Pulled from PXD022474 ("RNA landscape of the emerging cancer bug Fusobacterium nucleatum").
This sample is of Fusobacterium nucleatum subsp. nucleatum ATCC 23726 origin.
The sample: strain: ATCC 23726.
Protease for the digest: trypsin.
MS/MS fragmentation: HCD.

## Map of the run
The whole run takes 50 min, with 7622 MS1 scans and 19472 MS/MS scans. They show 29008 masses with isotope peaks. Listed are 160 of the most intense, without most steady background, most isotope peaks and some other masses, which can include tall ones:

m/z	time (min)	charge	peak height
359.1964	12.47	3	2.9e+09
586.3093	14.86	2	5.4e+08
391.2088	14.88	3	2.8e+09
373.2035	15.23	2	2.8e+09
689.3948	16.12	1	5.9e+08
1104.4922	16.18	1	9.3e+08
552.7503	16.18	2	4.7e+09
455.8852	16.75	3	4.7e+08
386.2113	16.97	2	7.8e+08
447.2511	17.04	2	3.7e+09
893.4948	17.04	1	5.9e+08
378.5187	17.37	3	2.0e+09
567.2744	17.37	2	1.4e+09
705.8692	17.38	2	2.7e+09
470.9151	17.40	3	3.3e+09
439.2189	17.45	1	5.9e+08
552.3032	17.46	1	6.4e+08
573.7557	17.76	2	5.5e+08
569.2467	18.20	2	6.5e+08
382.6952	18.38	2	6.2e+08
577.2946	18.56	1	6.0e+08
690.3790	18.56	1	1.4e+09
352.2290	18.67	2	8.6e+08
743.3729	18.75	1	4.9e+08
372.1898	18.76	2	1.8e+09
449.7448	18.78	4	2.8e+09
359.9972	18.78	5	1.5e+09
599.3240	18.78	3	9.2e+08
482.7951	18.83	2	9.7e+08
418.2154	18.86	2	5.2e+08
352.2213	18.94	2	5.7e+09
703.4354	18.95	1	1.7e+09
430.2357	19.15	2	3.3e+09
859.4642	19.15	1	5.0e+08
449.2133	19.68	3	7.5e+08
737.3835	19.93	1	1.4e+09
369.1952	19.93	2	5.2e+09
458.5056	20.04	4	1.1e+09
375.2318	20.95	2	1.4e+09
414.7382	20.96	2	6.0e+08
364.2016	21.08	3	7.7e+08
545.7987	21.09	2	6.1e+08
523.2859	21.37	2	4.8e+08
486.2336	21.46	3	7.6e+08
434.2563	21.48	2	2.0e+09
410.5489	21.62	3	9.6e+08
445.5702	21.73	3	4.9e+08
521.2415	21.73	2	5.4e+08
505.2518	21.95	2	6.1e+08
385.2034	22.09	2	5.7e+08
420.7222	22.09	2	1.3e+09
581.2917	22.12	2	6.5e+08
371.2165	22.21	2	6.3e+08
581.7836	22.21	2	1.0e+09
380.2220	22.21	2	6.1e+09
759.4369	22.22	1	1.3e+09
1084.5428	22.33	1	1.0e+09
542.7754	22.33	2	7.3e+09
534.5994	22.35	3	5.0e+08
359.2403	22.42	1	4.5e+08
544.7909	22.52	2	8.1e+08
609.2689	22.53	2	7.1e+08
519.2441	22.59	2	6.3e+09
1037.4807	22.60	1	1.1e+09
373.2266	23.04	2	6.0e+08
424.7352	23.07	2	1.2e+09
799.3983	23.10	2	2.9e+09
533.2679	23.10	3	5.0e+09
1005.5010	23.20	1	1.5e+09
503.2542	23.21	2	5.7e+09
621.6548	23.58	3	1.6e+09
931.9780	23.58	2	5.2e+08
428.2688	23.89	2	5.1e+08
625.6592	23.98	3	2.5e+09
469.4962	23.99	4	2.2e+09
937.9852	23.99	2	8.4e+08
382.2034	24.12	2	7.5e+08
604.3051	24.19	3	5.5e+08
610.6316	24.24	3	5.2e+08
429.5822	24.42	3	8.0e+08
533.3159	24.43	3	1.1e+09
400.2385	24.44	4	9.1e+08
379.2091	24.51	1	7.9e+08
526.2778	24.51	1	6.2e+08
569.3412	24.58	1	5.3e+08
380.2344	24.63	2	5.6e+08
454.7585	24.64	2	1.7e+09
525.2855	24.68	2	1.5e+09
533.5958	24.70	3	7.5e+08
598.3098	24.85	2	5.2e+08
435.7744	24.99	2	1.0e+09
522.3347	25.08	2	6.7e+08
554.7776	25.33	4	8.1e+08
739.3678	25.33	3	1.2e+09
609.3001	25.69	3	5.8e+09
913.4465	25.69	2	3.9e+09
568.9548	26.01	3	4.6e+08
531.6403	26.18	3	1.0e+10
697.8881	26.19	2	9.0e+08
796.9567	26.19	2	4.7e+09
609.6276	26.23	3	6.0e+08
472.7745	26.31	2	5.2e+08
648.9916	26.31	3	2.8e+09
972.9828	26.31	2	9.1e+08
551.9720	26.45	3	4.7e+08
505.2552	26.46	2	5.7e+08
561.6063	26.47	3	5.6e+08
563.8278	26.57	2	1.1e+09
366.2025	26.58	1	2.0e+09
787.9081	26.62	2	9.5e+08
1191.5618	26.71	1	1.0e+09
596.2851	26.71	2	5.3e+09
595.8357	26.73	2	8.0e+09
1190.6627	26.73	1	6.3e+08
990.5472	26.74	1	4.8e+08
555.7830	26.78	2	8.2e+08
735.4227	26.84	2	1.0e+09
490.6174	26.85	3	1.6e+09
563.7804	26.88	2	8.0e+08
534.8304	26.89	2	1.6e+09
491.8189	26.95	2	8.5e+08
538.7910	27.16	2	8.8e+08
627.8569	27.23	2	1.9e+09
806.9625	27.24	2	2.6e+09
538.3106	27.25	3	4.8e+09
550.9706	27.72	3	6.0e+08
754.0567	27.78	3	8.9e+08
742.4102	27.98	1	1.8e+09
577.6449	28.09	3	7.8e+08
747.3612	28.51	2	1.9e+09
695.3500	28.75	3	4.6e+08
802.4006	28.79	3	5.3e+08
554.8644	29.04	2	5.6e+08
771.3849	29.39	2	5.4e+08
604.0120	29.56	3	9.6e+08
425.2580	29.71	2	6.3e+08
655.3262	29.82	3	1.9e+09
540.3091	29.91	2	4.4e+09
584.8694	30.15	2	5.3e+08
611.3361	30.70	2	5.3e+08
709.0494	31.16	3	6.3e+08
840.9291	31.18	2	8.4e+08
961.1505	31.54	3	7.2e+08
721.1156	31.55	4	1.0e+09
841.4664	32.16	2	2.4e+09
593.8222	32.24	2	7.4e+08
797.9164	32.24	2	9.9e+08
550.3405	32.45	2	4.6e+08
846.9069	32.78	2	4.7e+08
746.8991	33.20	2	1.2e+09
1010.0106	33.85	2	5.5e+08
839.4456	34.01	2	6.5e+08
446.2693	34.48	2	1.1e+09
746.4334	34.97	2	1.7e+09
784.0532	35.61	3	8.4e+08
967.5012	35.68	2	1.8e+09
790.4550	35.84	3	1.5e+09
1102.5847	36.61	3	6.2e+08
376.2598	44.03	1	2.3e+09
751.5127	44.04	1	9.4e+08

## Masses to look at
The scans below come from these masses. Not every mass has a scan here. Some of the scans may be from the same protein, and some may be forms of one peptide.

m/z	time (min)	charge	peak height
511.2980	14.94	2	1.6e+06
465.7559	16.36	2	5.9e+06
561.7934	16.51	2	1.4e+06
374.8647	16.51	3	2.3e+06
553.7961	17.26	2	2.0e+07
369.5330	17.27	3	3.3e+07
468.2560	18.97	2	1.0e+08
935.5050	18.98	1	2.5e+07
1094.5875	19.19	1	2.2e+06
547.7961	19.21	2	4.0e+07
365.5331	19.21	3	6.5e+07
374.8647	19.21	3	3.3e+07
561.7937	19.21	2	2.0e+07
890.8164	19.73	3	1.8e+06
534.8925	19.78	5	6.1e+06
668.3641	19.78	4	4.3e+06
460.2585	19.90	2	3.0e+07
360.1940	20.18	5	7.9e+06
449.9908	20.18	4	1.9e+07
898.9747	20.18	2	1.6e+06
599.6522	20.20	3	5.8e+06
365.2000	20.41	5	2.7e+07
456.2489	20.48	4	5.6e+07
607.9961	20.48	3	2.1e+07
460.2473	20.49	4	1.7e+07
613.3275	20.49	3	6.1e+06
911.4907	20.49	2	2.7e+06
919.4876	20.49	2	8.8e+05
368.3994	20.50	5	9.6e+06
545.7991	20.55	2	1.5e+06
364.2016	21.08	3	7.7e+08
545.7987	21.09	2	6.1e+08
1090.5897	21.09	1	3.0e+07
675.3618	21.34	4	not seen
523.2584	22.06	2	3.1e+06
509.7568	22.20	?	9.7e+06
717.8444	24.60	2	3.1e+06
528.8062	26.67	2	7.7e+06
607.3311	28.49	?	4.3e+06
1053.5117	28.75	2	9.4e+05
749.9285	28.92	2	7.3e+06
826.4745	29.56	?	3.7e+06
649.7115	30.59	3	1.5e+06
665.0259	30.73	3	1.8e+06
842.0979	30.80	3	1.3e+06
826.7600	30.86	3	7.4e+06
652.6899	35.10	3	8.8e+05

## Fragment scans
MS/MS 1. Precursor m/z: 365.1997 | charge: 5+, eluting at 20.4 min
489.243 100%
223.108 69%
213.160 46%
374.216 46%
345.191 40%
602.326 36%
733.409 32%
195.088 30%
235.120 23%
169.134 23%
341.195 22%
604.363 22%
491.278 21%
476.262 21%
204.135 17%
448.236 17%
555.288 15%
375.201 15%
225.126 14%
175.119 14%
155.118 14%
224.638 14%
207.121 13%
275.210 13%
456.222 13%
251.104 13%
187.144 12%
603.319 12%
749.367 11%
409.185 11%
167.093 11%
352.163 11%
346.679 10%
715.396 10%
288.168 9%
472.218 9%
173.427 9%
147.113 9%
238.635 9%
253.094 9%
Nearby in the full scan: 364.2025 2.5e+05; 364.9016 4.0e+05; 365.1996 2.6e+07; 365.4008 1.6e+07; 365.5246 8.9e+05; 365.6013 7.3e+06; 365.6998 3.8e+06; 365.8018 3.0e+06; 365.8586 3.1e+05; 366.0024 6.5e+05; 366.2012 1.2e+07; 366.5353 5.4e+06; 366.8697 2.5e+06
Interpreted peaks: 147.113 is y1, 204.135 is y2, 341.195 is y3, 456.222 is y4, 555.288 is y5, 346.679 is y6²⁺, 749.367 is y7, 476.262 is b4, 238.635 is b4²⁺, 288.168 is b5²⁺, 345.191 is b6²⁺, 225.126 is b2-NH3, 352.163 is HVD internal, 409.185 is GHVD internal
Shortlist:
1. (+26.02)-SKPHVNIGTIGHVDHGK - high

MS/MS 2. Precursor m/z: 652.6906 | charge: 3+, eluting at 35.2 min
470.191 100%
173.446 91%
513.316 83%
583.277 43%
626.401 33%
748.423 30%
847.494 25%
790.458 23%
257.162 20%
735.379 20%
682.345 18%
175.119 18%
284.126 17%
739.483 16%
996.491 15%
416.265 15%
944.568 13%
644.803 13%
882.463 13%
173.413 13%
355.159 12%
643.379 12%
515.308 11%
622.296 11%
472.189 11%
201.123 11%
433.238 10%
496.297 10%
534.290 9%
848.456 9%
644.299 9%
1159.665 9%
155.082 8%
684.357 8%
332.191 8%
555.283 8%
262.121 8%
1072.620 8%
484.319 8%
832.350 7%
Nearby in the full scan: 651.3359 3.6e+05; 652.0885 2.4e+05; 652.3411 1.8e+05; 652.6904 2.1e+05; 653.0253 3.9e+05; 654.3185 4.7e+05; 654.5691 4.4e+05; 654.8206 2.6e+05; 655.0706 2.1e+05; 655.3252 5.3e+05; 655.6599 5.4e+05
Interpreted peaks: 332.191 is y3, 433.238 is y4, 534.290 is y5, 748.423 is y7, 847.494 is y8, 622.296 is b6, 735.379 is b7, 882.463 is b8, 996.491 is b9, 555.283 is b10²⁺, 257.162 is y2-H2O
Shortlist:
1. GHIQDALFNIVTITTGQK - very high

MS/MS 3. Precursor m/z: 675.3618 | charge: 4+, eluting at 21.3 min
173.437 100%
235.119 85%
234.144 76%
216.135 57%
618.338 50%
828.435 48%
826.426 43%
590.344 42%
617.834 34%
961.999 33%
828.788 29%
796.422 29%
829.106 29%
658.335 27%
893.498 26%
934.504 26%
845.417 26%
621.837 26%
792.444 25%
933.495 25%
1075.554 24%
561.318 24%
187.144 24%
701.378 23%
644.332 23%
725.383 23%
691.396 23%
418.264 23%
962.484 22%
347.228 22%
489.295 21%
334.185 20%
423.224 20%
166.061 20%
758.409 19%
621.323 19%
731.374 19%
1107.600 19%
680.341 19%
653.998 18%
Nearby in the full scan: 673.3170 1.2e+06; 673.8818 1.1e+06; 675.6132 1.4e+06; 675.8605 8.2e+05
Interpreted peaks: 234.144 is y2, 347.228 is y3, 418.264 is y4, 489.295 is y5, 590.344 is y6, 691.396 is y7, 792.444 is y8, 893.498 is y9, 826.426 is y16²⁺, 933.495 is y18²⁺, 961.999 is y19²⁺, 1075.554 is y21²⁺, 828.435 is y24³⁺, 216.135 is b2, 934.504 is b9, 235.119 is PH internal, 334.185 is PHV internal, 618.338 is PHVNIG internal
Shortlist:
1. SKPHVNIGTIGHVDHGK(+27.99)TTTTAAISK - moderate

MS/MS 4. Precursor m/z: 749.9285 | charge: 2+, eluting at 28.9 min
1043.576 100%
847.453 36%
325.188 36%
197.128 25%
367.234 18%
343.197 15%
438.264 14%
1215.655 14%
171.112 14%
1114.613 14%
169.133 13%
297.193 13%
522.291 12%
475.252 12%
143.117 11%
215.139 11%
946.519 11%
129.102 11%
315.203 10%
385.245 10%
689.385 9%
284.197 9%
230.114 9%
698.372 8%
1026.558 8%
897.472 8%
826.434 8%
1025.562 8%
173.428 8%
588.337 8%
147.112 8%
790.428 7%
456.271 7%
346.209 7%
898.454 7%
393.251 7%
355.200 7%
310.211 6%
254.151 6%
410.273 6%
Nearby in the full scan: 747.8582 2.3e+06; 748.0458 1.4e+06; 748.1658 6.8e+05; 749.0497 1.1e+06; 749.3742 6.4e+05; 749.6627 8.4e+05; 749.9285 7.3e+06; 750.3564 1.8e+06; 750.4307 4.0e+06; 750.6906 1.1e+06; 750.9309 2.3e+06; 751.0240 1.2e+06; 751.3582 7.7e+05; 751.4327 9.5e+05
Interpreted peaks: 147.112 is y1, 346.209 is y3, 475.252 is y4, 588.337 is y5, 689.385 is y6, 790.428 is y7, 847.453 is y8, 946.519 is y9, 1043.576 is y10, 522.291 is y10²⁺, 1114.613 is y11, 1215.655 is y12, 171.112 is b2, 284.197 is b3, 385.245 is b4, 129.102 is y1-H2O, 1025.562 is y10-H2O, 367.234 is b4-H2O, 143.117 is a2, 169.133 is PV-CO internal, 197.128 is PV internal, 215.139 is IT internal, 254.151 is PVG internal, 325.188 is APVG internal, 355.200 is PVGT internal, 1026.558 is y10-H2O M+1
Shortlist:
1. GLITAPVGTTLEQAK - very high

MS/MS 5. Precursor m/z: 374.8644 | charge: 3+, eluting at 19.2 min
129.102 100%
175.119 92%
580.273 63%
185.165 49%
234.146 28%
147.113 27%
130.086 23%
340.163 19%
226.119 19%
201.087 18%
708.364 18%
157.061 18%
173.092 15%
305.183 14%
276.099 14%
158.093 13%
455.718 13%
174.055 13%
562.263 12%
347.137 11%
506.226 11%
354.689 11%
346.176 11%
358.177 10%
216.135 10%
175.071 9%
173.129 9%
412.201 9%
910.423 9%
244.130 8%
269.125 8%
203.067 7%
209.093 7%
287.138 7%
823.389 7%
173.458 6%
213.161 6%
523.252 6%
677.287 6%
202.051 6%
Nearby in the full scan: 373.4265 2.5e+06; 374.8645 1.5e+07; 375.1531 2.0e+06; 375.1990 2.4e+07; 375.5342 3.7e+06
Interpreted peaks: 147.113 is y1, 234.146 is y2, 305.183 is y3, 523.252 is y4, 580.273 is y5, 708.364 is y6, 354.689 is y6²⁺, 823.389 is y7, 412.201 is y7²⁺, 910.423 is y8, 455.718 is y8²⁺, 213.161 is b2, 129.102 is y1-H2O, 130.086 is y1-NH3, 216.135 is y2-H2O, 506.226 is y4-NH3, 562.263 is y5-H2O, 346.176 is y6-NH3²⁺, 185.165 is a2, 175.071 is SD-CO internal, 203.067 is SD internal, 244.130 is DK internal, 276.099 is GW(+31.99) internal, 347.137 is GW(+31.99)A internal
Shortlist:
1. VLSDKGW(+31.99)ASK - high

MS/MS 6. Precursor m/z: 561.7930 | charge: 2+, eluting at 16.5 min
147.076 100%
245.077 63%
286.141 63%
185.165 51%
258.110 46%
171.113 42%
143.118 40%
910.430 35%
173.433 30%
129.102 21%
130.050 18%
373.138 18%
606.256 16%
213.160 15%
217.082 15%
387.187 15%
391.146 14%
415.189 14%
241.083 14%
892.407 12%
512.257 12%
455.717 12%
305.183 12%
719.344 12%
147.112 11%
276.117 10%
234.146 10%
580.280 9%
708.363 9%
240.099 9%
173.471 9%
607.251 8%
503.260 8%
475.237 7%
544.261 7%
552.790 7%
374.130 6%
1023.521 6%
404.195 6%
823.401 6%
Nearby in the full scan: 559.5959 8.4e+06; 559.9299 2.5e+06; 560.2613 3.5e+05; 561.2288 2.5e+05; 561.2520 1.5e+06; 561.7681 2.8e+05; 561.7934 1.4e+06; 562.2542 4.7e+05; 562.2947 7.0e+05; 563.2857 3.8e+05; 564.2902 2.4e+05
The same neutral mass as scan 5, at another charge, but 3 min earlier. Shared peaks include that scan's y1, y2, y3, y5, y6, y7, y8 and y8²⁺.
Interpreted peaks: 147.112 is y1, 234.146 is y2, 305.183 is y3, 580.280 is y5, 708.363 is y6, 823.401 is y7, 910.430 is y8, 455.717 is y8²⁺, 1023.521 is y9, 512.257 is y9²⁺, 213.160 is b2, 129.102 is y1-H2O, 892.407 is y8-H2O, 503.260 is y9-H2O²⁺, 185.165 is a2, 552.790 is precursor-H2O²⁺, 404.195 is KGW(+31.99) internal
Shortlist:
1. VLSDKGW(+31.99)ASK - high

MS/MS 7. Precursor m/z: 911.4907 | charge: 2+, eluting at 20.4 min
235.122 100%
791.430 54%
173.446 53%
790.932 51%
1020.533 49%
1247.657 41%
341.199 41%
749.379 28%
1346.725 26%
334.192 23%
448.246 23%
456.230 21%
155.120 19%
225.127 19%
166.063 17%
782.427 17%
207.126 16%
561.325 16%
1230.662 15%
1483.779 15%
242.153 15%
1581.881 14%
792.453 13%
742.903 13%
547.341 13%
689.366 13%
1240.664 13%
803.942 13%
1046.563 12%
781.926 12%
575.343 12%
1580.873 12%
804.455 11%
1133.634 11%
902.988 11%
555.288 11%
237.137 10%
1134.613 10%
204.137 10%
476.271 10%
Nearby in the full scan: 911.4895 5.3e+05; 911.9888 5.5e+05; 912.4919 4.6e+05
The same neutral mass as scan 1, in a different charge state and at about the same time. The peaks in common include that scan's b4, y2, y3, y4, y5 and y7.
Interpreted peaks: 204.137 is y2, 341.199 is y3, 456.230 is y4, 555.288 is y5, 749.379 is y7, 1020.533 is y10, 1133.634 is y11, 1247.657 is y12, 1346.725 is y13, 1483.779 is y14, 1580.873 is y15, 790.932 is y15²⁺, 242.153 is b2, 476.271 is b4, 575.343 is b5, 689.366 is b6, 781.926 is y15-H2O²⁺, 782.427 is y15-NH3²⁺, 225.127 is b2-NH3, 547.341 is a5, 902.988 is precursor-NH3²⁺, 334.192 is PHV internal, 561.325 is PHVNI internal, 791.430 is y15²⁺ M+1, 1581.881 is y15 M+1
Shortlist:
1. (+26.02)-SKPHVNIGTIGHVDHGK - moderate

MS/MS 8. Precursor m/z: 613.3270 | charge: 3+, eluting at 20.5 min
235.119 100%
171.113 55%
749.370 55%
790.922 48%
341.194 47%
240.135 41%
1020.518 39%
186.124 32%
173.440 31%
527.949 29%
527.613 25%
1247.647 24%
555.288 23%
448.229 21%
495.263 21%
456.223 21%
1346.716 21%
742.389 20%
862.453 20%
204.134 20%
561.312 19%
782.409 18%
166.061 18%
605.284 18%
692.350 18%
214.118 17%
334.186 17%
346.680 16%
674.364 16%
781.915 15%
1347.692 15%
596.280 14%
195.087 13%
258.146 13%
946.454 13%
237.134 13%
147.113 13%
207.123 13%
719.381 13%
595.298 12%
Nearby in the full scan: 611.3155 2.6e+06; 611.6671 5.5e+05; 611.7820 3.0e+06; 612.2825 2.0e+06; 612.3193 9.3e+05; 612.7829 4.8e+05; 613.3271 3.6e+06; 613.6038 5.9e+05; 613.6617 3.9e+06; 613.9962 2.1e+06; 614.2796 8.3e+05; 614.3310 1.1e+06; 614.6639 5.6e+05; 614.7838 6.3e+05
Compared with scan 1, the neutral mass is about 16.00 Da heavier. Recurring here: scan 1's y1, y2, y3, y4, y5, y6²⁺ and y7.
Interpreted peaks: 147.113 is y1, 204.134 is y2, 341.194 is y3, 456.223 is y4, 555.288 is y5, 692.350 is y6, 346.680 is y6²⁺, 749.370 is y7, 862.453 is y8, 1020.518 is y10, 1247.647 is y12, 1346.716 is y13, 742.389 is y14²⁺, 495.263 is y14³⁺, 790.922 is y15²⁺, 527.613 is y15³⁺, 258.146 is b2, 186.124 is y2-H2O, 781.915 is y15-H2O²⁺, 782.409 is y15-NH3²⁺, 240.135 is b2-H2O, 171.113 is IG internal, 195.087 is GH internal, 207.123 is PH-CO internal, 214.118 is VN internal, 235.119 is PH internal, 237.134 is HV internal, 334.186 is PHV internal, 448.229 is PHVN internal, 561.312 is PHVNI internal, 527.949 is y15³⁺ M+1
Shortlist:
1. (+42.01)-SKPHVNIGTIGHVDHGK - moderate
2. SK(+42.01)PHVNIGTIGHVDHGK - very low
The doubt is over which residue is modified.

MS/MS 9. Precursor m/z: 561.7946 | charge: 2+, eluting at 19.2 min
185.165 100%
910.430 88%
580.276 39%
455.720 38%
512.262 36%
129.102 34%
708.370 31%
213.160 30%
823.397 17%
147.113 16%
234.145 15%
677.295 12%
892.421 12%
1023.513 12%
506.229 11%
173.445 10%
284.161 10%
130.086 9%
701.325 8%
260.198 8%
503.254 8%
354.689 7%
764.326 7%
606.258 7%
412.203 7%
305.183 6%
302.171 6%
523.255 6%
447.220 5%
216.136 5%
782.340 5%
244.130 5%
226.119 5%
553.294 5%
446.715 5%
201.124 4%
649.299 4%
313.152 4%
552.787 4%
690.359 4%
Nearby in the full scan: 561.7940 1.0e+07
Same precursor as scan 6, but 3 min later. Shared peaks include scan 6's y3, y5, y6, y7, y8, y8²⁺, y9 and y9²⁺.
Interpreted peaks: 147.113 is y1, 234.145 is y2, 305.183 is y3, 523.255 is y4, 580.276 is y5, 708.370 is y6, 354.689 is y6²⁺, 823.397 is y7, 412.203 is y7²⁺, 910.430 is y8, 455.720 is y8²⁺, 1023.513 is y9, 512.262 is y9²⁺, 213.160 is b2, 129.102 is y1-H2O, 130.086 is y1-NH3, 216.136 is y2-H2O, 506.229 is y4-NH3, 690.359 is y6-H2O, 892.421 is y8-H2O, 446.715 is y8-H2O²⁺, 503.254 is y9-H2O²⁺, 185.165 is a2, 552.787 is precursor-H2O²⁺, 201.124 is LS internal, 244.130 is DK internal, 553.294 is precursor-H2O²⁺ M+1
Shortlist:
1. VLSDKGW(+31.99)ASK - high

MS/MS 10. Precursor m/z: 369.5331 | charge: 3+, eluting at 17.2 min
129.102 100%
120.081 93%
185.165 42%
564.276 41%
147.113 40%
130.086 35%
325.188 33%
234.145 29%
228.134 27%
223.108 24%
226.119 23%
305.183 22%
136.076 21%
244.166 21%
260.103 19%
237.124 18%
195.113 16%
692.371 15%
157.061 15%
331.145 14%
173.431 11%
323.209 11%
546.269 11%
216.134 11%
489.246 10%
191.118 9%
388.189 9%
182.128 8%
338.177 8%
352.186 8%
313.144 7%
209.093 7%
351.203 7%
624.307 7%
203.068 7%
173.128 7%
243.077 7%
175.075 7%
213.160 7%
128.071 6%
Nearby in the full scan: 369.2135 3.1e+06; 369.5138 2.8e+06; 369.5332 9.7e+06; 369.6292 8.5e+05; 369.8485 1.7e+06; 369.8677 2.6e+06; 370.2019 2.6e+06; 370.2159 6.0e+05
Compared with scan 5, this peptide measures about 15.99 Da lighter. Recurring here: that scan's b2, y1, y2 and y3. Shifted by that mass: that scan's y5 to 564.276, y6 to 692.371.
Interpreted peaks: 147.113 is y1, 234.145 is y2, 305.183 is y3, 564.276 is y5, 692.371 is y6, 213.160 is b2, 129.102 is y1-H2O, 130.086 is y1-NH3, 216.134 is y2-H2O, 489.246 is y4-H2O, 546.269 is y5-H2O, 338.177 is y6-NH3²⁺, 185.165 is a2
Shortlist:
1. VLSDKGW(+15.99)ASK - moderate

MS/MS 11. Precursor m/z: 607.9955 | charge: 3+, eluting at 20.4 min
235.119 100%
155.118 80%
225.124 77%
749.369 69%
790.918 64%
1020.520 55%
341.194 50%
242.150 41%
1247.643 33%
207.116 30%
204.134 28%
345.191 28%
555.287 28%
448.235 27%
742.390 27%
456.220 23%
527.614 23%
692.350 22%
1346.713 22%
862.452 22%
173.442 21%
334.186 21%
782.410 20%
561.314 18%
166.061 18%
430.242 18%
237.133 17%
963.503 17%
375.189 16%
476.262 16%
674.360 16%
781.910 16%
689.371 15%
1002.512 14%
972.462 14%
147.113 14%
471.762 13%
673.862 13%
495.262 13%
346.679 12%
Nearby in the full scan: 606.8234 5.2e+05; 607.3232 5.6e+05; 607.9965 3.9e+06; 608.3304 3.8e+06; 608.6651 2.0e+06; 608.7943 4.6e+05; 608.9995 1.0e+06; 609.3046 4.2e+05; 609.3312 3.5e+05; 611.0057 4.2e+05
The same neutral mass as scan 1, at another charge and at about the same time. Shared peaks include scan 1's b6²⁺, y1, y2, y3, y4, y5, y6²⁺ and y7.
Interpreted peaks: 147.113 is y1, 204.134 is y2, 341.194 is y3, 456.220 is y4, 555.287 is y5, 692.350 is y6, 346.679 is y6²⁺, 749.369 is y7, 375.189 is y7²⁺, 862.452 is y8, 963.503 is y9, 1020.520 is y10, 1247.643 is y12, 1346.713 is y13, 673.862 is y13²⁺, 742.390 is y14²⁺, 495.262 is y14³⁺, 790.918 is y15²⁺, 527.614 is y15³⁺, 242.150 is b2, 476.262 is b4, 689.371 is b6, 345.191 is b6²⁺, 430.242 is b8²⁺, 1002.512 is y10-H2O, 781.910 is y15-H2O²⁺, 782.410 is y15-NH3²⁺, 225.124 is b2-NH3, 471.762 is b9-H2O²⁺, 235.119 is PH internal, 237.133 is HV internal, 334.186 is PHV internal, 561.314 is PHVNI internal, 674.360 is y13²⁺ M+1
Shortlist:
1. (+26.02)-SKPHVNIGTIGHVDHGK - moderate

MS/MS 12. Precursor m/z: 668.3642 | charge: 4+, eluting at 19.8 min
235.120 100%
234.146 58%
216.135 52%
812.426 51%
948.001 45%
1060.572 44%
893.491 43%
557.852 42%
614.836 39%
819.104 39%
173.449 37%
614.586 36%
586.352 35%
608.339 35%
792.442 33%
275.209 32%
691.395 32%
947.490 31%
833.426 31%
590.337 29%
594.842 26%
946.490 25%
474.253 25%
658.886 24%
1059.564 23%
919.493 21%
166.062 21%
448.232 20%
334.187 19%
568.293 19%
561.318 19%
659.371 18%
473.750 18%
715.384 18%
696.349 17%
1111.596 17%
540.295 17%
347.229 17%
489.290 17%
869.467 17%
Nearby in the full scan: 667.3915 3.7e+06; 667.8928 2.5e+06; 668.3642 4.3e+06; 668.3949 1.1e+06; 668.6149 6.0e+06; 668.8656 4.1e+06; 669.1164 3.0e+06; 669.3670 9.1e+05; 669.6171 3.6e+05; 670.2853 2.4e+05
Interpreted peaks: 234.146 is y2, 347.229 is y3, 691.395 is y7, 792.442 is y8, 893.491 is y9, 608.339 is y12²⁺, 715.384 is y14²⁺, 812.426 is y16²⁺, 919.493 is y18²⁺, 948.001 is y19²⁺, 819.104 is y24³⁺, 614.586 is y24⁴⁺, 216.135 is b2, 334.187 is PHV internal, 448.232 is PHVN internal, 561.318 is PHVNI internal, 614.836 is y24⁴⁺ M+1
Shortlist:
1. SKPHVNIGTIGHVDHGKTTTTAAISK - high

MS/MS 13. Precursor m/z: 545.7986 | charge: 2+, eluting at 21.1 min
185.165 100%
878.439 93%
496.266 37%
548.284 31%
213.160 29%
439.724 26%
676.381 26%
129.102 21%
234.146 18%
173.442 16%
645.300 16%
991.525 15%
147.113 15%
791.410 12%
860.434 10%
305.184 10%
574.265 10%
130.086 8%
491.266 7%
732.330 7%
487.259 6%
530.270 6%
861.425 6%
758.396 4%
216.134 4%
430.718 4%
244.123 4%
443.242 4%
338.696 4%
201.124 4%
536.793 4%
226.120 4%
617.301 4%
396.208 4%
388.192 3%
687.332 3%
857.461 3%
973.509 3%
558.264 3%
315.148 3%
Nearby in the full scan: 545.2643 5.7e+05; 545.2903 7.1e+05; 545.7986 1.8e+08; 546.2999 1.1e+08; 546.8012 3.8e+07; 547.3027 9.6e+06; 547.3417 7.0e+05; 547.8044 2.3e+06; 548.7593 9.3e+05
Relative to scan 5, this peptide measures about 31.99 Da lighter. Shared peaks include scan 5's b2, y1, y2 and y3. Moved by the same mass, divided by the ion's charge: that scan's y4 to 491.266, y5 to 548.284, y6 to 676.381, y6²⁺ to 338.696, y7 to 791.410.
Interpreted peaks: 147.113 is y1, 234.146 is y2, 305.184 is y3, 491.266 is y4, 548.284 is y5, 676.381 is y6, 338.696 is y6²⁺, 791.410 is y7, 396.208 is y7²⁺, 878.439 is y8, 439.724 is y8²⁺, 991.525 is y9, 496.266 is y9²⁺, 213.160 is b2, 857.461 is b8, 129.102 is y1-H2O, 130.086 is y1-NH3, 216.134 is y2-H2O, 530.270 is y5-H2O, 860.434 is y8-H2O, 430.718 is y8-H2O²⁺, 973.509 is y9-H2O, 487.259 is y9-H2O²⁺, 185.165 is a2, 536.793 is precursor-H2O²⁺, 201.124 is LS internal, 315.148 is GWA internal, 443.242 is KGWA internal
Shortlist:
1. VLSDKGWASK - very high

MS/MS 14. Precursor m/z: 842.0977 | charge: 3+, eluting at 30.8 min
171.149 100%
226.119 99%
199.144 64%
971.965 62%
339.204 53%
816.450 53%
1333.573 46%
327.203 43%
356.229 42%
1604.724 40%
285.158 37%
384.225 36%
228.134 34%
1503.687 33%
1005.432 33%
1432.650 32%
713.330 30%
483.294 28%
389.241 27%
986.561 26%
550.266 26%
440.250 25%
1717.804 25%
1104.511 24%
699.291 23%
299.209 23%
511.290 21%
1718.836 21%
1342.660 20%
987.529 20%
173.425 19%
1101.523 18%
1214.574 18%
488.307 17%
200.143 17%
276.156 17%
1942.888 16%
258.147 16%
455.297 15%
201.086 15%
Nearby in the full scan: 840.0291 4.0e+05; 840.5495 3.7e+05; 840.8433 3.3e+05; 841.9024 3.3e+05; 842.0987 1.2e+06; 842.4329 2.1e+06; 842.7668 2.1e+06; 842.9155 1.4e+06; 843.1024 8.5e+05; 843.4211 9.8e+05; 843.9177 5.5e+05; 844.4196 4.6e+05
Interpreted peaks: 550.266 is y4, 713.330 is y5, 1005.432 is y7, 1104.511 is y8, 1333.573 is y10, 1432.650 is y11, 1503.687 is y12, 1604.724 is y13, 1717.804 is y14, 971.965 is y16²⁺, 199.144 is b2, 327.203 is b4, 483.294 is b6, 171.149 is a2, 299.209 is a4, 455.297 is a6, 226.119 is PQ internal, 228.134 is VAG internal, 285.158 is AVN internal, 339.204 is PQL internal, 440.250 is PQLT internal, 511.290 is PQLTA internal
Shortlist:
1. VVAGVGVPQLTAVNDVYEYC(+57.02)KDK - very high

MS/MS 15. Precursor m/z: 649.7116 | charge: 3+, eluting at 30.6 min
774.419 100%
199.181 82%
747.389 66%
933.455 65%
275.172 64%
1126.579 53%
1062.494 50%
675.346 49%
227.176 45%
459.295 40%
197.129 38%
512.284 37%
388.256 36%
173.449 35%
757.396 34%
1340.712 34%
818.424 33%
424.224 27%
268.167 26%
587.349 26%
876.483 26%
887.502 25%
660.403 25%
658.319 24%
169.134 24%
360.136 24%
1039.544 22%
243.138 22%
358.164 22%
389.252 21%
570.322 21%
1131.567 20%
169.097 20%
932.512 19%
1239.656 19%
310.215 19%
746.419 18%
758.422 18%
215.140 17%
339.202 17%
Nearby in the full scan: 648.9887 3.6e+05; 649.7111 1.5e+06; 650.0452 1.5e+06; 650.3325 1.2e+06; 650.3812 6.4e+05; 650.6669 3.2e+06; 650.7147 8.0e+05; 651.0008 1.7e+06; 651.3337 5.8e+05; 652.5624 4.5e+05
Interpreted peaks: 389.252 is y3, 660.403 is y6, 876.483 is y8, 1039.544 is y9, 1126.579 is y10, 1239.656 is y11, 1340.712 is y12, 227.176 is b2, 199.181 is a2, 268.167 is APV internal, 310.215 is PVI internal
Shortlist:
1. IIAPVITISYTDTGINKK - high

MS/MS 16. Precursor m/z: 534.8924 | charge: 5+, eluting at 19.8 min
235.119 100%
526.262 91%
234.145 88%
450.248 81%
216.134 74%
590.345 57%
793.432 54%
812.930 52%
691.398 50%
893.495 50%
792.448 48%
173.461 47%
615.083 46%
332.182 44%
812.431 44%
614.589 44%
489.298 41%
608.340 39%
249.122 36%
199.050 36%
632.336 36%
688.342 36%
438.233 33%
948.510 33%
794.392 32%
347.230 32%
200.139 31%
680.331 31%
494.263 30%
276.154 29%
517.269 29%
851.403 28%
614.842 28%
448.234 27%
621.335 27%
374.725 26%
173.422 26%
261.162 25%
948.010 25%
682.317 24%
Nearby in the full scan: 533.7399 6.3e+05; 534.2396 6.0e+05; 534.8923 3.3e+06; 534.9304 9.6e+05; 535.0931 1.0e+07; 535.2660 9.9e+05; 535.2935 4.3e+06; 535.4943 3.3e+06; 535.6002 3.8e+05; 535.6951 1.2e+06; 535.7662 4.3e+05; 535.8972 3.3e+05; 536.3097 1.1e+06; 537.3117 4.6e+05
The same neutral mass as scan 12, in a different charge state and at about the same time. Shared peaks include scan 12's y2, y3, y7, y8, y9, y12²⁺, y16²⁺ and y19²⁺.
Interpreted peaks: 234.145 is y2, 347.230 is y3, 489.298 is y5, 590.345 is y6, 691.398 is y7, 792.448 is y8, 893.495 is y9, 608.340 is y12²⁺, 812.431 is y16²⁺, 948.010 is y19²⁺, 632.336 is y19³⁺, 216.134 is b2, 450.248 is b4, 332.182 is b6²⁺, 621.335 is b12²⁺, 235.119 is PH internal, 448.234 is PHVN internal, 812.930 is y16²⁺ M+1, 948.510 is y19²⁺ M+1
Shortlist:
1. SKPHVNIGTIGHVDHGKTTTTAAISK - very high

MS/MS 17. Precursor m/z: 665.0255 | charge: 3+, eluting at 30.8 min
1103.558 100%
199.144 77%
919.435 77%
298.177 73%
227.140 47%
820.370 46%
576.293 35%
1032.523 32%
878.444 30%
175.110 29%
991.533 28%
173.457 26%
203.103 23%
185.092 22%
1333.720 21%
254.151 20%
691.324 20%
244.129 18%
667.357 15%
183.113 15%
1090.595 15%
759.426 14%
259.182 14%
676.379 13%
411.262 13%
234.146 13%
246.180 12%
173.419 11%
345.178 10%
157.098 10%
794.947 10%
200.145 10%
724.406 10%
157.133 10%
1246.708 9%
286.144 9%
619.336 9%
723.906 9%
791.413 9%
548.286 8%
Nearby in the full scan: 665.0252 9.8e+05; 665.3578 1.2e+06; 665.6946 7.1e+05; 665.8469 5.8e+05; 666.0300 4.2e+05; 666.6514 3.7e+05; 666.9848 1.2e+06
Relative to scan 13, the neutral mass is about 902.47 Da heavier. Shared peaks include that scan's y2, y5, y6, y7, y8 and y9.
Interpreted peaks: 234.146 is y2, 548.286 is y5, 676.379 is y6, 791.413 is y7, 878.444 is y8, 991.533 is y9, 1090.595 is y10, 1246.708 is y11, 1333.720 is y12, 667.357 is y12²⁺, 723.906 is y13²⁺, 759.426 is y14²⁺, 794.947 is y15²⁺, 203.103 is b2, 185.092 is b2-H2O, 286.144 is b3-H2O, 175.110 is a2, 244.129 is TAA internal, 345.178 is TTAA internal, 724.406 is y13²⁺ M+1
Shortlist:
1. TTTTAAISK(+27.99)VLSDKGWASK - high
2. TTTTAAIS(+27.99)KVLSDKGWASK - very low
The doubt is over which residue is modified.

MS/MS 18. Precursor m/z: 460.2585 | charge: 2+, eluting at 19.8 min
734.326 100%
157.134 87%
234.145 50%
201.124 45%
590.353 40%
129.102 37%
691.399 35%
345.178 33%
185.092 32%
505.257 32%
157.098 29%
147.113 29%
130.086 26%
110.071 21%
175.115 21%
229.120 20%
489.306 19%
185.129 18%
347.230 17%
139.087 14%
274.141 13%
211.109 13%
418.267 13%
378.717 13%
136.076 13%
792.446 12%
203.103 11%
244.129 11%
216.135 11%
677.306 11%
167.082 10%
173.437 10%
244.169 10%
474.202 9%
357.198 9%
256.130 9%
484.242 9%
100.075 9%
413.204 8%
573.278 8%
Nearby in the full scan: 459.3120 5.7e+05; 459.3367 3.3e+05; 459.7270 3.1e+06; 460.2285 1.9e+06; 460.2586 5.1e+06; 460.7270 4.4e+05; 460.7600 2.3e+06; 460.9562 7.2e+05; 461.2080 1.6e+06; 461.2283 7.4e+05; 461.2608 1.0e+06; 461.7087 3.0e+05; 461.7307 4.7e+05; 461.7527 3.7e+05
Compared with scan 16, this peptide measures about 1750.92 Da lighter. Recurring here: that scan's y2, y3, y5, y6, y7 and y8.
Interpreted peaks: 147.113 is y1, 234.145 is y2, 347.230 is y3, 418.267 is y4, 489.306 is y5, 590.353 is y6, 691.399 is y7, 792.446 is y8, 229.120 is b2, 129.102 is y1-H2O, 130.086 is y1-NH3, 216.135 is y2-H2O, 211.109 is b2-H2O, 413.204 is b4-H2O, 484.242 is b5-H2O, 100.075 is a1, 201.124 is a2, 244.129 is TAA internal, 256.130 is TTA-H2O internal, 274.141 is TTA internal, 345.178 is TTAA internal
Shortlist:
1. (+26.02)-TTTTAAISK - high

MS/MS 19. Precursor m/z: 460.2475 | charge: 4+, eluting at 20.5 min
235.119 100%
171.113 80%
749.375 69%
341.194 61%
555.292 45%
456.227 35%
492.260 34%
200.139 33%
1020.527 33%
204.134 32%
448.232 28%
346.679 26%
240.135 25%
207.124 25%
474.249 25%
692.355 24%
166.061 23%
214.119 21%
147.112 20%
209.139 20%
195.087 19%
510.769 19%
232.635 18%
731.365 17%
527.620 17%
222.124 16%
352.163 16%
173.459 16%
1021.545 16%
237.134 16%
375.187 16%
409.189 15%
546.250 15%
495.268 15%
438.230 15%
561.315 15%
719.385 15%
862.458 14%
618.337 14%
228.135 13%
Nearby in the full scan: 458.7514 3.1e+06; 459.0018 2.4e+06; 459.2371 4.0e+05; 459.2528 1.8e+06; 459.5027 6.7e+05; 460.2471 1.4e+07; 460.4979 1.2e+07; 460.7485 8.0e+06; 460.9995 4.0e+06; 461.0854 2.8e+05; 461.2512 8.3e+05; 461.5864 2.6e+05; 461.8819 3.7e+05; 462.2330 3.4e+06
Against scan 1, the neutral mass is about 16.00 Da heavier. Shared peaks include that scan's y1, y2, y3, y4, y5, y6²⁺ and y7. Moved by the same mass: scan 1's b4 to 492.260.
Interpreted peaks: 147.112 is y1, 204.134 is y2, 341.194 is y3, 456.227 is y4, 555.292 is y5, 692.355 is y6, 346.679 is y6²⁺, 749.375 is y7, 375.187 is y7²⁺, 862.458 is y8, 1020.527 is y10, 510.769 is y10²⁺, 495.268 is y14³⁺, 527.620 is y15³⁺, 492.260 is b4, 731.365 is y7-H2O, 240.135 is b2-H2O, 474.249 is b4-H2O, 171.113 is IG internal, 195.087 is GH internal, 200.139 is NI-CO internal, 207.124 is PH-CO internal, 209.139 is HV-CO internal, 214.119 is VN internal, 228.135 is NI internal, 235.119 is PH internal, 237.134 is HV internal, 352.163 is HVD internal, 409.189 is GHVD internal, 448.232 is PHVN internal, 561.315 is PHVNI internal, 618.337 is PHVNIG internal
Shortlist:
1. (+42.01)-SKPHVNIGTIGHVDHGK - high

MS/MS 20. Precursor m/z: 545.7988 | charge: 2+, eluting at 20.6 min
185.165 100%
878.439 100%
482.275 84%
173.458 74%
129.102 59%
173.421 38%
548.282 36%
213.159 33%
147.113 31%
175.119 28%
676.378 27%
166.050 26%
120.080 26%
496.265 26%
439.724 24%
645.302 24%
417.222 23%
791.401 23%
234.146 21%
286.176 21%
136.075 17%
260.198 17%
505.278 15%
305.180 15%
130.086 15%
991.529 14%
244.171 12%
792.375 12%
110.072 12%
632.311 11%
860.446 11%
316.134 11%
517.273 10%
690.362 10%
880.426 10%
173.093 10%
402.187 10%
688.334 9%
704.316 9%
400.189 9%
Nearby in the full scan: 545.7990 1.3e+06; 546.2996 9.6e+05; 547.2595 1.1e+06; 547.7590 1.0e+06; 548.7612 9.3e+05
Same precursor as scan 13. Shared peaks include that scan's y3, y5, y6, y7, y8, y8²⁺, y9 and y9²⁺.
Interpreted peaks: 147.113 is y1, 234.146 is y2, 305.180 is y3, 548.282 is y5, 676.378 is y6, 791.401 is y7, 878.439 is y8, 439.724 is y8²⁺, 991.529 is y9, 496.265 is y9²⁺, 213.159 is b2, 129.102 is y1-H2O, 130.086 is y1-NH3, 185.165 is a2
Shortlist:
1. VLSDKGWASK - very high

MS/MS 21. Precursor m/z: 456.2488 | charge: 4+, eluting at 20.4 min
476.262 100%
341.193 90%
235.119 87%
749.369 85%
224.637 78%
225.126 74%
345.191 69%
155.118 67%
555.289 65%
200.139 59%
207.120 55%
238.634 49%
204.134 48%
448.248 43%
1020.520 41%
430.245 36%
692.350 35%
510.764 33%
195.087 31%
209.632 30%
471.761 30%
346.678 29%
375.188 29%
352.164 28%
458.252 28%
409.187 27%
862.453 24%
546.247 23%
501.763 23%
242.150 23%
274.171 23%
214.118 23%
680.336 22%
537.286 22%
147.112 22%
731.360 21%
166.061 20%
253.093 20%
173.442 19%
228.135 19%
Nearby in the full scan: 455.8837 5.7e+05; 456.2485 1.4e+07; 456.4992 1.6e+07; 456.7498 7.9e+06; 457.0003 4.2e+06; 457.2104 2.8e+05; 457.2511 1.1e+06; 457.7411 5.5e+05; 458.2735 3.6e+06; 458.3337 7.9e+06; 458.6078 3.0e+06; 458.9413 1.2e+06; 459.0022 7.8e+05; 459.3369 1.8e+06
Same neutral mass as scan 1, at another charge and at about the same time. Recurring here: that scan's b4²⁺, b6²⁺, y1, y2, y3, y5, y6²⁺ and y7.
Interpreted peaks: 147.112 is y1, 204.134 is y2, 341.193 is y3, 555.289 is y5, 692.350 is y6, 346.678 is y6²⁺, 749.369 is y7, 375.188 is y7²⁺, 862.453 is y8, 1020.520 is y10, 510.764 is y10²⁺, 242.150 is b2, 476.262 is b4, 238.634 is b4²⁺, 345.191 is b6²⁺, 430.245 is b8²⁺, 731.360 is y7-H2O, 501.763 is y10-H2O²⁺, 225.126 is b2-NH3, 458.252 is b4-H2O, 471.761 is b9-H2O²⁺, 195.087 is GH internal, 200.139 is NI-CO internal, 214.118 is VN internal, 228.135 is NI internal, 235.119 is PH internal, 253.093 is DH internal, 352.164 is HVD internal
Shortlist:
1. (+26.02)-SKPHVNIGTIGHVDHGK - high

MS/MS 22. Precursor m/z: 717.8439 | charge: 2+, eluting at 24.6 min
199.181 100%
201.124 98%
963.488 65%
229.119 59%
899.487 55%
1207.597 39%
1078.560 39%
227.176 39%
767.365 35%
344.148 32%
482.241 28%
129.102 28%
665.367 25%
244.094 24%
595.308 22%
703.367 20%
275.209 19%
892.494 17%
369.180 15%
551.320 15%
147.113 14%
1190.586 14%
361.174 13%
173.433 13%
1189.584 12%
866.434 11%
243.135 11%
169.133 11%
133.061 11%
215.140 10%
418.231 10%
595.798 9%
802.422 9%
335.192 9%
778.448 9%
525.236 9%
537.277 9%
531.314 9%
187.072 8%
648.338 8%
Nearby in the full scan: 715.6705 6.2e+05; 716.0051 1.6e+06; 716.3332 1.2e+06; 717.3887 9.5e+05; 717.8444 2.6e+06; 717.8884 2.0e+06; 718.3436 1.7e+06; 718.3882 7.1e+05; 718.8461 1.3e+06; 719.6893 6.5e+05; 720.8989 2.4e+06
Interpreted peaks: 147.113 is y1, 335.192 is y3, 595.308 is y5, 767.365 is y7, 866.434 is y8, 963.488 is y9, 482.241 is y9²⁺, 229.119 is b2, 344.148 is b3, 129.102 is y1-H2O, 418.231 is y4-CH4SO, 531.314 is y5-CH4SO, 703.367 is y7-CH4SO, 899.487 is y9-CH4SO, 537.277 is y10-H2O²⁺, 201.124 is a2, 369.180 is PVGD internal
Shortlist:
1. DLDQPVGDIM(+15.99)TSK - very high
Probably co-isolated: LLEGENINFEKK [z=2] - 227.176 is b2, 275.209 is y2, 551.320 is y4, 665.367 is y5, 778.448 is y6, 892.494 is y7, 1078.560 is y9, 1207.597 is y10

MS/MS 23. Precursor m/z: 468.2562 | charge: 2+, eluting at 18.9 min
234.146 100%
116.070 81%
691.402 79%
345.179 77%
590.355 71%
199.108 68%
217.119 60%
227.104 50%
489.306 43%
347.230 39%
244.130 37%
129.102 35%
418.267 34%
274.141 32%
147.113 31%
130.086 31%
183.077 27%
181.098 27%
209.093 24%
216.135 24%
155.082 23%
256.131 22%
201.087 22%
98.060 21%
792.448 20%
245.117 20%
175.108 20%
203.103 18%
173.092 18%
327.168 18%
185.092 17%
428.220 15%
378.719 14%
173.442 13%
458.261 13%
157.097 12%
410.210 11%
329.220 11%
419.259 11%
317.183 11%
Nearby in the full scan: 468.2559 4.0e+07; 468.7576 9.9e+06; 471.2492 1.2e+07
Relative to scan 18, the neutral mass is about 16.00 Da heavier. Shared peaks include scan 18's y1, y2, y3, y4, y5, y6, y7 and y8. Moved by the same mass: that scan's b2 to 245.117.
Interpreted peaks: 147.113 is y1, 234.146 is y2, 347.230 is y3, 418.267 is y4, 489.306 is y5, 590.355 is y6, 691.402 is y7, 792.448 is y8, 245.117 is b2, 129.102 is y1-H2O, 130.086 is y1-NH3, 216.135 is y2-H2O, 329.220 is y3-H2O, 227.104 is b2-H2O, 116.070 is a1, 217.119 is a2, 155.082 is TA-H2O internal, 173.092 is TA internal, 175.108 is TT-CO internal, 185.092 is TT-H2O internal, 203.103 is TT internal, 244.130 is TAA internal, 256.131 is TTA-H2O internal, 274.141 is TTA internal, 345.179 is TTAA internal
Shortlist:
1. (+42.01)-TTTTAAISK - high

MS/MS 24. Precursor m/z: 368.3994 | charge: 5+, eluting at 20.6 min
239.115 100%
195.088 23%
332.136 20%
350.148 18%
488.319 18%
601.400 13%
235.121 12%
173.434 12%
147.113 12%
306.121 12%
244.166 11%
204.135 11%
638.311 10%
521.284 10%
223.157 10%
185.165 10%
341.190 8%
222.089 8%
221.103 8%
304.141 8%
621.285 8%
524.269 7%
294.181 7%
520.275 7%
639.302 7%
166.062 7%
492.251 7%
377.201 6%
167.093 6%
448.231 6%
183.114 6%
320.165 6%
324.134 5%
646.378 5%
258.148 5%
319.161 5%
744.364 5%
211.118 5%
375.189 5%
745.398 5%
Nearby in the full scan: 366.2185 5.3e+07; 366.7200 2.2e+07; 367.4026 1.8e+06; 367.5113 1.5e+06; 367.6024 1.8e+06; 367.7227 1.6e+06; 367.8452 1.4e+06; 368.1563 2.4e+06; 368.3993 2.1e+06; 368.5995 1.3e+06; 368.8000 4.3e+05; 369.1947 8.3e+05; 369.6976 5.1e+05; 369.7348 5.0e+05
Interpreted peaks: 147.113 is y1, 204.135 is y2, 341.190 is y3, 375.189 is y7²⁺, 258.148 is b2, 492.251 is b4
Shortlist:
1. (+42.01)-SKPHVNIGTIGHVDHGK - very low

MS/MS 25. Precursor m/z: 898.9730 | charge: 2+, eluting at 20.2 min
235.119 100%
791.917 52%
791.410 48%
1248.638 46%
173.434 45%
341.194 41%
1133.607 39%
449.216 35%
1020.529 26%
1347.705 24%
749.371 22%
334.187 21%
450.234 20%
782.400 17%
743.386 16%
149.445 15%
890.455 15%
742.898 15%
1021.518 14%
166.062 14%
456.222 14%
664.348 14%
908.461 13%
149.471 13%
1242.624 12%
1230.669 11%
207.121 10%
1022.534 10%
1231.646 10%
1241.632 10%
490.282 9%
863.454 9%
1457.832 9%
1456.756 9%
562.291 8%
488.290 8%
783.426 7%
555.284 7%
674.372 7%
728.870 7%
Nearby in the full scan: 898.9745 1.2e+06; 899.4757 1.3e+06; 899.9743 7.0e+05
Compared with scan 1, this peptide measures about 25.03 Da lighter. Recurring here: scan 1's y3, y4, y5 and y7.
Interpreted peaks: 341.194 is y3, 456.222 is y4, 555.284 is y5, 749.371 is y7, 1020.529 is y10, 1133.607 is y11, 1248.638 is y12, 1347.705 is y13, 791.410 is y15²⁺, 664.348 is b6, 1456.756 is b14, 782.400 is y15-H2O²⁺, 890.455 is precursor-NH3²⁺, 235.119 is PH internal, 334.187 is PHV internal, 449.216 is PHVN(+0.98) internal, 791.917 is y15²⁺ M+1
Shortlist:
1. SKPHVN(+0.98)IGTIGHVDHGK - very high

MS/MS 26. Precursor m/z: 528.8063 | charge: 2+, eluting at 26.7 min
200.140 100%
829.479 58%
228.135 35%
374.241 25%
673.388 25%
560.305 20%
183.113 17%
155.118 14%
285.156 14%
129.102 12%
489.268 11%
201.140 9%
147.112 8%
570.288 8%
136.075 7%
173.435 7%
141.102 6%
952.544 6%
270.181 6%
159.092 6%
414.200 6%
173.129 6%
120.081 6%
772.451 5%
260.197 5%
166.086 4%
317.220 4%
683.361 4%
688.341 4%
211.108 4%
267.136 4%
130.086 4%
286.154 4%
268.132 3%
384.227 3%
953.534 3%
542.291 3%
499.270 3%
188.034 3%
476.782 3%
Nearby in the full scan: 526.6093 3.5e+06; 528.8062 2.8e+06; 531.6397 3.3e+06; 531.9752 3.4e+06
Interpreted peaks: 147.112 is y1, 260.197 is y2, 317.220 is y3, 374.241 is y4, 489.268 is y5, 560.305 is y6, 673.388 is y7, 772.451 is y8, 829.479 is y9, 228.135 is b2, 285.156 is b3, 384.227 is b4, 129.102 is y1-H2O, 130.086 is y1-NH3, 542.291 is y6-H2O, 211.108 is b2-NH3, 268.132 is b3-NH3, 200.140 is a2, 270.181 is IGV internal
Shortlist:
1. NIGVIADGGIK - very high

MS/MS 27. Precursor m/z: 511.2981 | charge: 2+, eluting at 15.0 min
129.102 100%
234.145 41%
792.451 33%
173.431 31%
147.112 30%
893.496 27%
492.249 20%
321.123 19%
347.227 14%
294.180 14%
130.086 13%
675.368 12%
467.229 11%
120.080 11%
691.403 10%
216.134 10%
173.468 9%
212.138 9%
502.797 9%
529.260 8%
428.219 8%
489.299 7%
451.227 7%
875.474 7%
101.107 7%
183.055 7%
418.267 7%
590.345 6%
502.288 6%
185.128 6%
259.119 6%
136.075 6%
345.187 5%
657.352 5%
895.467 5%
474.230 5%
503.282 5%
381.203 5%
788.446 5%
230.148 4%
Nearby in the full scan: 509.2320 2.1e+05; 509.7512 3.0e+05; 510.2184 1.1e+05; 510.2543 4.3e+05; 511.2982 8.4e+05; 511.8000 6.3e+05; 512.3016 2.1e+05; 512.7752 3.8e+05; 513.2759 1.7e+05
Against scan 16, the neutral mass is about 1648.84 Da lighter. The peaks in common include scan 16's y2, y3, y5, y6, y7, y8 and y9.
Interpreted peaks: 147.112 is y1, 234.145 is y2, 347.227 is y3, 418.267 is y4, 489.299 is y5, 590.345 is y6, 691.403 is y7, 792.451 is y8, 893.496 is y9, 230.148 is b2, 675.368 is b7, 788.446 is b8, 875.474 is b9, 129.102 is y1-H2O, 130.086 is y1-NH3, 216.134 is y2-H2O, 212.138 is b2-H2O, 657.352 is b7-H2O, 101.107 is a1, 502.288 is precursor-H2O²⁺, 185.128 is AI internal
Shortlist:
1. KTTTTAAISK - very high

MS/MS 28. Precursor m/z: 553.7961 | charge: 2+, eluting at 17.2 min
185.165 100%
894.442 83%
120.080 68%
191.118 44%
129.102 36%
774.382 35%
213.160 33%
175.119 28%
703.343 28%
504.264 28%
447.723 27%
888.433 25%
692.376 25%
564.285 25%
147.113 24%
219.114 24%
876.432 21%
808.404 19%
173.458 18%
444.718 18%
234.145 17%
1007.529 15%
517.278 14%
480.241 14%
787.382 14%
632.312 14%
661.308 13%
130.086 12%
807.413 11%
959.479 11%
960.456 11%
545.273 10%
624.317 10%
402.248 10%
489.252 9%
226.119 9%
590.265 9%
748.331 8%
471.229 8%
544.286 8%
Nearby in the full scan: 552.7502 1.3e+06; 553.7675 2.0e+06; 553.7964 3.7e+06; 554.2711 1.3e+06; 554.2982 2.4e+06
Relative to scan 20, the neutral mass is about 15.99 Da heavier. Recurring here: that scan's b2, y1 and y2. Moved by the same mass, divided by the ion's charge: that scan's y5 to 564.285, y6 to 692.376, y7 to 807.413, y8 to 894.442, y8²⁺ to 447.723.
Interpreted peaks: 147.113 is y1, 234.145 is y2, 564.285 is y5, 692.376 is y6, 807.413 is y7, 894.442 is y8, 447.723 is y8²⁺, 1007.529 is y9, 504.264 is y9²⁺, 213.160 is b2, 129.102 is y1-H2O, 130.086 is y1-NH3, 489.252 is y4-H2O, 876.432 is y8-H2O, 185.165 is a2, 545.273 is precursor-NH3²⁺
Shortlist:
1. VLSDKGW(+15.99)ASK - moderate

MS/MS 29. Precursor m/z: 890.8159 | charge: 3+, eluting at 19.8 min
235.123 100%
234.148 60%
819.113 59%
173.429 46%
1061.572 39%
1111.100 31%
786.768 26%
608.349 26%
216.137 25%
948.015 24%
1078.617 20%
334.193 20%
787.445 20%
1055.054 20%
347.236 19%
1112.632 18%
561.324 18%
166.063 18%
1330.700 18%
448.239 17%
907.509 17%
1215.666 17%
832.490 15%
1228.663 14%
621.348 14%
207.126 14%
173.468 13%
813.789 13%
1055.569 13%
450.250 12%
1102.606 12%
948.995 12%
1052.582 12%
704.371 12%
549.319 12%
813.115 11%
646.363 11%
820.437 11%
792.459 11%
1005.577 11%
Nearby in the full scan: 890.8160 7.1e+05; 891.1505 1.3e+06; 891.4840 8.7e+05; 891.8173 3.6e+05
The same neutral mass as scan 16, at another charge and at about the same time. The peaks in common include scan 16's b2, b4, b12²⁺, y2, y3, y8, y12²⁺ and y19²⁺.
Interpreted peaks: 234.148 is y2, 347.236 is y3, 792.459 is y8, 1078.617 is y11, 1215.666 is y12, 608.349 is y12²⁺, 1330.700 is y13, 948.015 is y19²⁺, 1061.572 is y21²⁺, 1111.100 is y22²⁺, 786.768 is y23³⁺, 819.113 is y24³⁺, 216.137 is b2, 450.250 is b4, 549.319 is b5, 621.348 is b12²⁺, 1052.582 is y21-H2O²⁺, 1102.606 is y22-NH3²⁺, 334.193 is PHV internal
Shortlist:
1. SKPHVNIGTIGHVDHGKTTTTAAISK - high

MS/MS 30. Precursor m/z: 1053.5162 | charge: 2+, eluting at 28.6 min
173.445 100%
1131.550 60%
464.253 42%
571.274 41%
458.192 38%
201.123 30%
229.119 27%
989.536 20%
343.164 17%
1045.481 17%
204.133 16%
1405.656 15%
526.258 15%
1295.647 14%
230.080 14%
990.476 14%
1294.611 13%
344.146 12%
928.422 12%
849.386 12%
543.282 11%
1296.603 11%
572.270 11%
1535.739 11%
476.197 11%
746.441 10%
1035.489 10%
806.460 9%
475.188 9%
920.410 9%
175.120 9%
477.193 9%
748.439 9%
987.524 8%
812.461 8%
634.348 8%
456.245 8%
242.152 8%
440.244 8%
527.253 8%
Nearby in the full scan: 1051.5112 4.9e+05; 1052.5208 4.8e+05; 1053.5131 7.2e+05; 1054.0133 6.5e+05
Interpreted peaks: 204.133 is y2, 1131.550 is y10, 1294.611 is y11, 1535.739 is y13, 229.119 is b2, 344.146 is b3, 458.192 is b4, 571.274 is b5, 543.282 is y5-H2O, 1405.656 is y12-NH3, 201.123 is a2, 343.164 is IDN internal, 456.245 is IDNI internal
Shortlist:
1. DIDNIIQYPNAC(+57.02)KDELGK - high

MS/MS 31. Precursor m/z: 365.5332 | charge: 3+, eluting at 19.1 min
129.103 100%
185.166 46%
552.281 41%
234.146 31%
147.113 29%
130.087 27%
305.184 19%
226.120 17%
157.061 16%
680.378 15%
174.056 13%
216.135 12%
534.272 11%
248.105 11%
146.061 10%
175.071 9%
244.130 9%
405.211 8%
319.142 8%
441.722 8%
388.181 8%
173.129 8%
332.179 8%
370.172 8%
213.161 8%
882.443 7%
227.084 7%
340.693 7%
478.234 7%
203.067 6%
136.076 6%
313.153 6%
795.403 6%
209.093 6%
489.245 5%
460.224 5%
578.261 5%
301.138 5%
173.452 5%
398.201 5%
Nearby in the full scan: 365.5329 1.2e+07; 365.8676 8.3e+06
Compared with scan 20, the neutral mass is about 3.99 Da heavier. Recurring here: scan 20's b2, y1, y2 and y3. Moved by the same mass, divided by the ion's charge: scan 20's y5 to 552.281, y6 to 680.378, y7 to 795.403, y8 to 882.443, y8²⁺ to 441.722.
Interpreted peaks: 147.113 is y1, 234.146 is y2, 305.184 is y3, 552.281 is y5, 680.378 is y6, 340.693 is y6²⁺, 795.403 is y7, 398.201 is y7²⁺, 882.443 is y8, 441.722 is y8²⁺, 213.161 is b2, 129.103 is y1-H2O, 130.087 is y1-NH3, 216.135 is y2-H2O, 478.234 is y4-NH3, 534.272 is y5-H2O, 332.179 is y6-NH3²⁺, 185.166 is a2, 175.071 is SD-CO internal, 203.067 is SD internal, 244.130 is DK internal, 248.105 is GW(+3.99) internal, 319.142 is GW(+3.99)A internal
Shortlist:
1. VLSDKGW(+3.99)ASK - high

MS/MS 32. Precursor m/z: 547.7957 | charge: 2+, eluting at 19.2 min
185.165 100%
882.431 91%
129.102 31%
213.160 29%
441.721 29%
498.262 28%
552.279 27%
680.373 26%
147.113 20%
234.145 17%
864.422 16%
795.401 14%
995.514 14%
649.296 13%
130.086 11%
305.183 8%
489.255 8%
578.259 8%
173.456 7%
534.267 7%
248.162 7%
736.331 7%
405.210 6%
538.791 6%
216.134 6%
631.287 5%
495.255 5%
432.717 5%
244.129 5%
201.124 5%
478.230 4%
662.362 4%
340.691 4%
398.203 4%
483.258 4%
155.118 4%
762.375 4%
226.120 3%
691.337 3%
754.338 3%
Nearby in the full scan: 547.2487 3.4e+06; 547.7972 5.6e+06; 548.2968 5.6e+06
Same neutral mass as scan 31, at another charge and at about the same time. The peaks in common include that scan's y3, y5, y6, y6²⁺, y7, y7²⁺, y8 and y8²⁺.
Interpreted peaks: 147.113 is y1, 234.145 is y2, 305.183 is y3, 495.255 is y4, 552.279 is y5, 680.373 is y6, 340.691 is y6²⁺, 795.401 is y7, 398.203 is y7²⁺, 882.431 is y8, 441.721 is y8²⁺, 995.514 is y9, 498.262 is y9²⁺, 213.160 is b2, 129.102 is y1-H2O, 130.086 is y1-NH3, 216.134 is y2-H2O, 478.230 is y4-NH3, 534.267 is y5-H2O, 662.362 is y6-H2O, 864.422 is y8-H2O, 432.717 is y8-H2O²⁺, 489.255 is y9-H2O²⁺, 185.165 is a2, 538.791 is precursor-H2O²⁺, 201.124 is LS internal, 244.129 is DK internal
Shortlist:
1. VLSDKGW(+3.99)ASK - high

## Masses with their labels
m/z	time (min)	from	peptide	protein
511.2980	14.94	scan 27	KTTTTAAISK	tuf
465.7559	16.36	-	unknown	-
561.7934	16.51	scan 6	VLSDKGW(+31.99)ASK	tuf
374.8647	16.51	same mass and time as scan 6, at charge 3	VLSDKGW(+31.99)ASK	tuf
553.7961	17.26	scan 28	VLSDKGW(+15.99)ASK (uncertain)	tuf, if the peptide is right
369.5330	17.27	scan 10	VLSDKGW(+15.99)ASK (uncertain)	tuf, if the peptide is right
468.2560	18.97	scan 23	(+42.01)-TTTTAAISK	tuf
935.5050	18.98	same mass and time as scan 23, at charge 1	(+42.01)-TTTTAAISK	tuf
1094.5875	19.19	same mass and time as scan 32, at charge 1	VLSDKGW(+3.99)ASK	tuf
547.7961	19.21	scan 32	VLSDKGW(+3.99)ASK	tuf
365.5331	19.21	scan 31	VLSDKGW(+3.99)ASK	tuf
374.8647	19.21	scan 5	VLSDKGW(+31.99)ASK	tuf
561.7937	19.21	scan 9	VLSDKGW(+31.99)ASK	tuf
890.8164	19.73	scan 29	SKPHVNIGTIGHVDHGKTTTTAAISK	tuf
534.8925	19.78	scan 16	SKPHVNIGTIGHVDHGKTTTTAAISK	tuf
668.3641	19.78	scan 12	SKPHVNIGTIGHVDHGKTTTTAAISK	tuf
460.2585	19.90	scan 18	(+26.02)-TTTTAAISK	tuf
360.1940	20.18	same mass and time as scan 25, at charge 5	SKPHVN(+0.98)IGTIGHVDHGK	tuf
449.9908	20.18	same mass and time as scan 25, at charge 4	SKPHVN(+0.98)IGTIGHVDHGK	tuf
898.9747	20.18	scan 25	SKPHVN(+0.98)IGTIGHVDHGK	tuf
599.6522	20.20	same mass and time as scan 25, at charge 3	SKPHVN(+0.98)IGTIGHVDHGK	tuf
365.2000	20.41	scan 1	(+26.02)-SKPHVNIGTIGHVDHGK	tuf
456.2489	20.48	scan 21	(+26.02)-SKPHVNIGTIGHVDHGK	tuf
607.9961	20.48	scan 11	(+26.02)-SKPHVNIGTIGHVDHGK (uncertain)	tuf, if the peptide is right
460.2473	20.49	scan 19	(+42.01)-SKPHVNIGTIGHVDHGK	tuf
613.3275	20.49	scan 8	(+42.01)-SKPHVNIGTIGHVDHGK (site uncertain)	tuf
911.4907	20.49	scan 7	(+26.02)-SKPHVNIGTIGHVDHGK (uncertain)	tuf, if the peptide is right
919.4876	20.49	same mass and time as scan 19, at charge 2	(+42.01)-SKPHVNIGTIGHVDHGK	tuf
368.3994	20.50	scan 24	(+42.01)-SKPHVNIGTIGHVDHGK (only a guess)	tuf, if the peptide is right
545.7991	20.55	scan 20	VLSDKGWASK	tuf
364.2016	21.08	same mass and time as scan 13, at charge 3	VLSDKGWASK	tuf
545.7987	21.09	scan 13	VLSDKGWASK	tuf
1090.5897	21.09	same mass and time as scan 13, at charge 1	VLSDKGWASK	tuf
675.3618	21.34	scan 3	SKPHVNIGTIGHVDHGK(+27.99)TTTTAAISK (uncertain)	tuf, if the peptide is right
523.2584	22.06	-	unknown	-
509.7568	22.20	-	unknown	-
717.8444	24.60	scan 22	DLDQPVGDIM(+15.99)TSK	guaB
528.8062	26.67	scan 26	NIGVIADGGIK	guaB
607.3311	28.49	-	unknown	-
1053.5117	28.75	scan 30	DIDNIIQYPNAC(+57.02)KDELGK	guaB
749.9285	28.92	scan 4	GLITAPVGTTLEQAK	guaB
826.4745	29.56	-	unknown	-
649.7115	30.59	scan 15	IIAPVITISYTDTGINKK	Inner membrane protein CreD (D5RDF2)
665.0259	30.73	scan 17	TTTTAAISK(+27.99)VLSDKGWASK (site uncertain)	tuf
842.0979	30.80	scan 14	VVAGVGVPQLTAVNDVYEYC(+57.02)KDK	guaB
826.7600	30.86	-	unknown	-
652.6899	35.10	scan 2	GHIQDALFNIVTITTGQK	FN1863

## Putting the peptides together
- Scans 1, 5, 6, 8, 9, 12, 13, 16, 17, 18, 19, 20, 21, 23, 25, 27, 29, 31 and 32: 6 peptides of Elongation factor Tu (tuf, Q8R603). These scans cover residues 9-44 of its 394 residues. Scans 3, 7, 10, 11, 24 and 28 may belong here too.
- Scans 4, 14, 22, 26 and 30: 5 peptides of Inosine-5'-monophosphate dehydrogenase (guaB, D5RBF8). These scans cover residues 145-172, 200-217 and 309-342 of its 487 residues.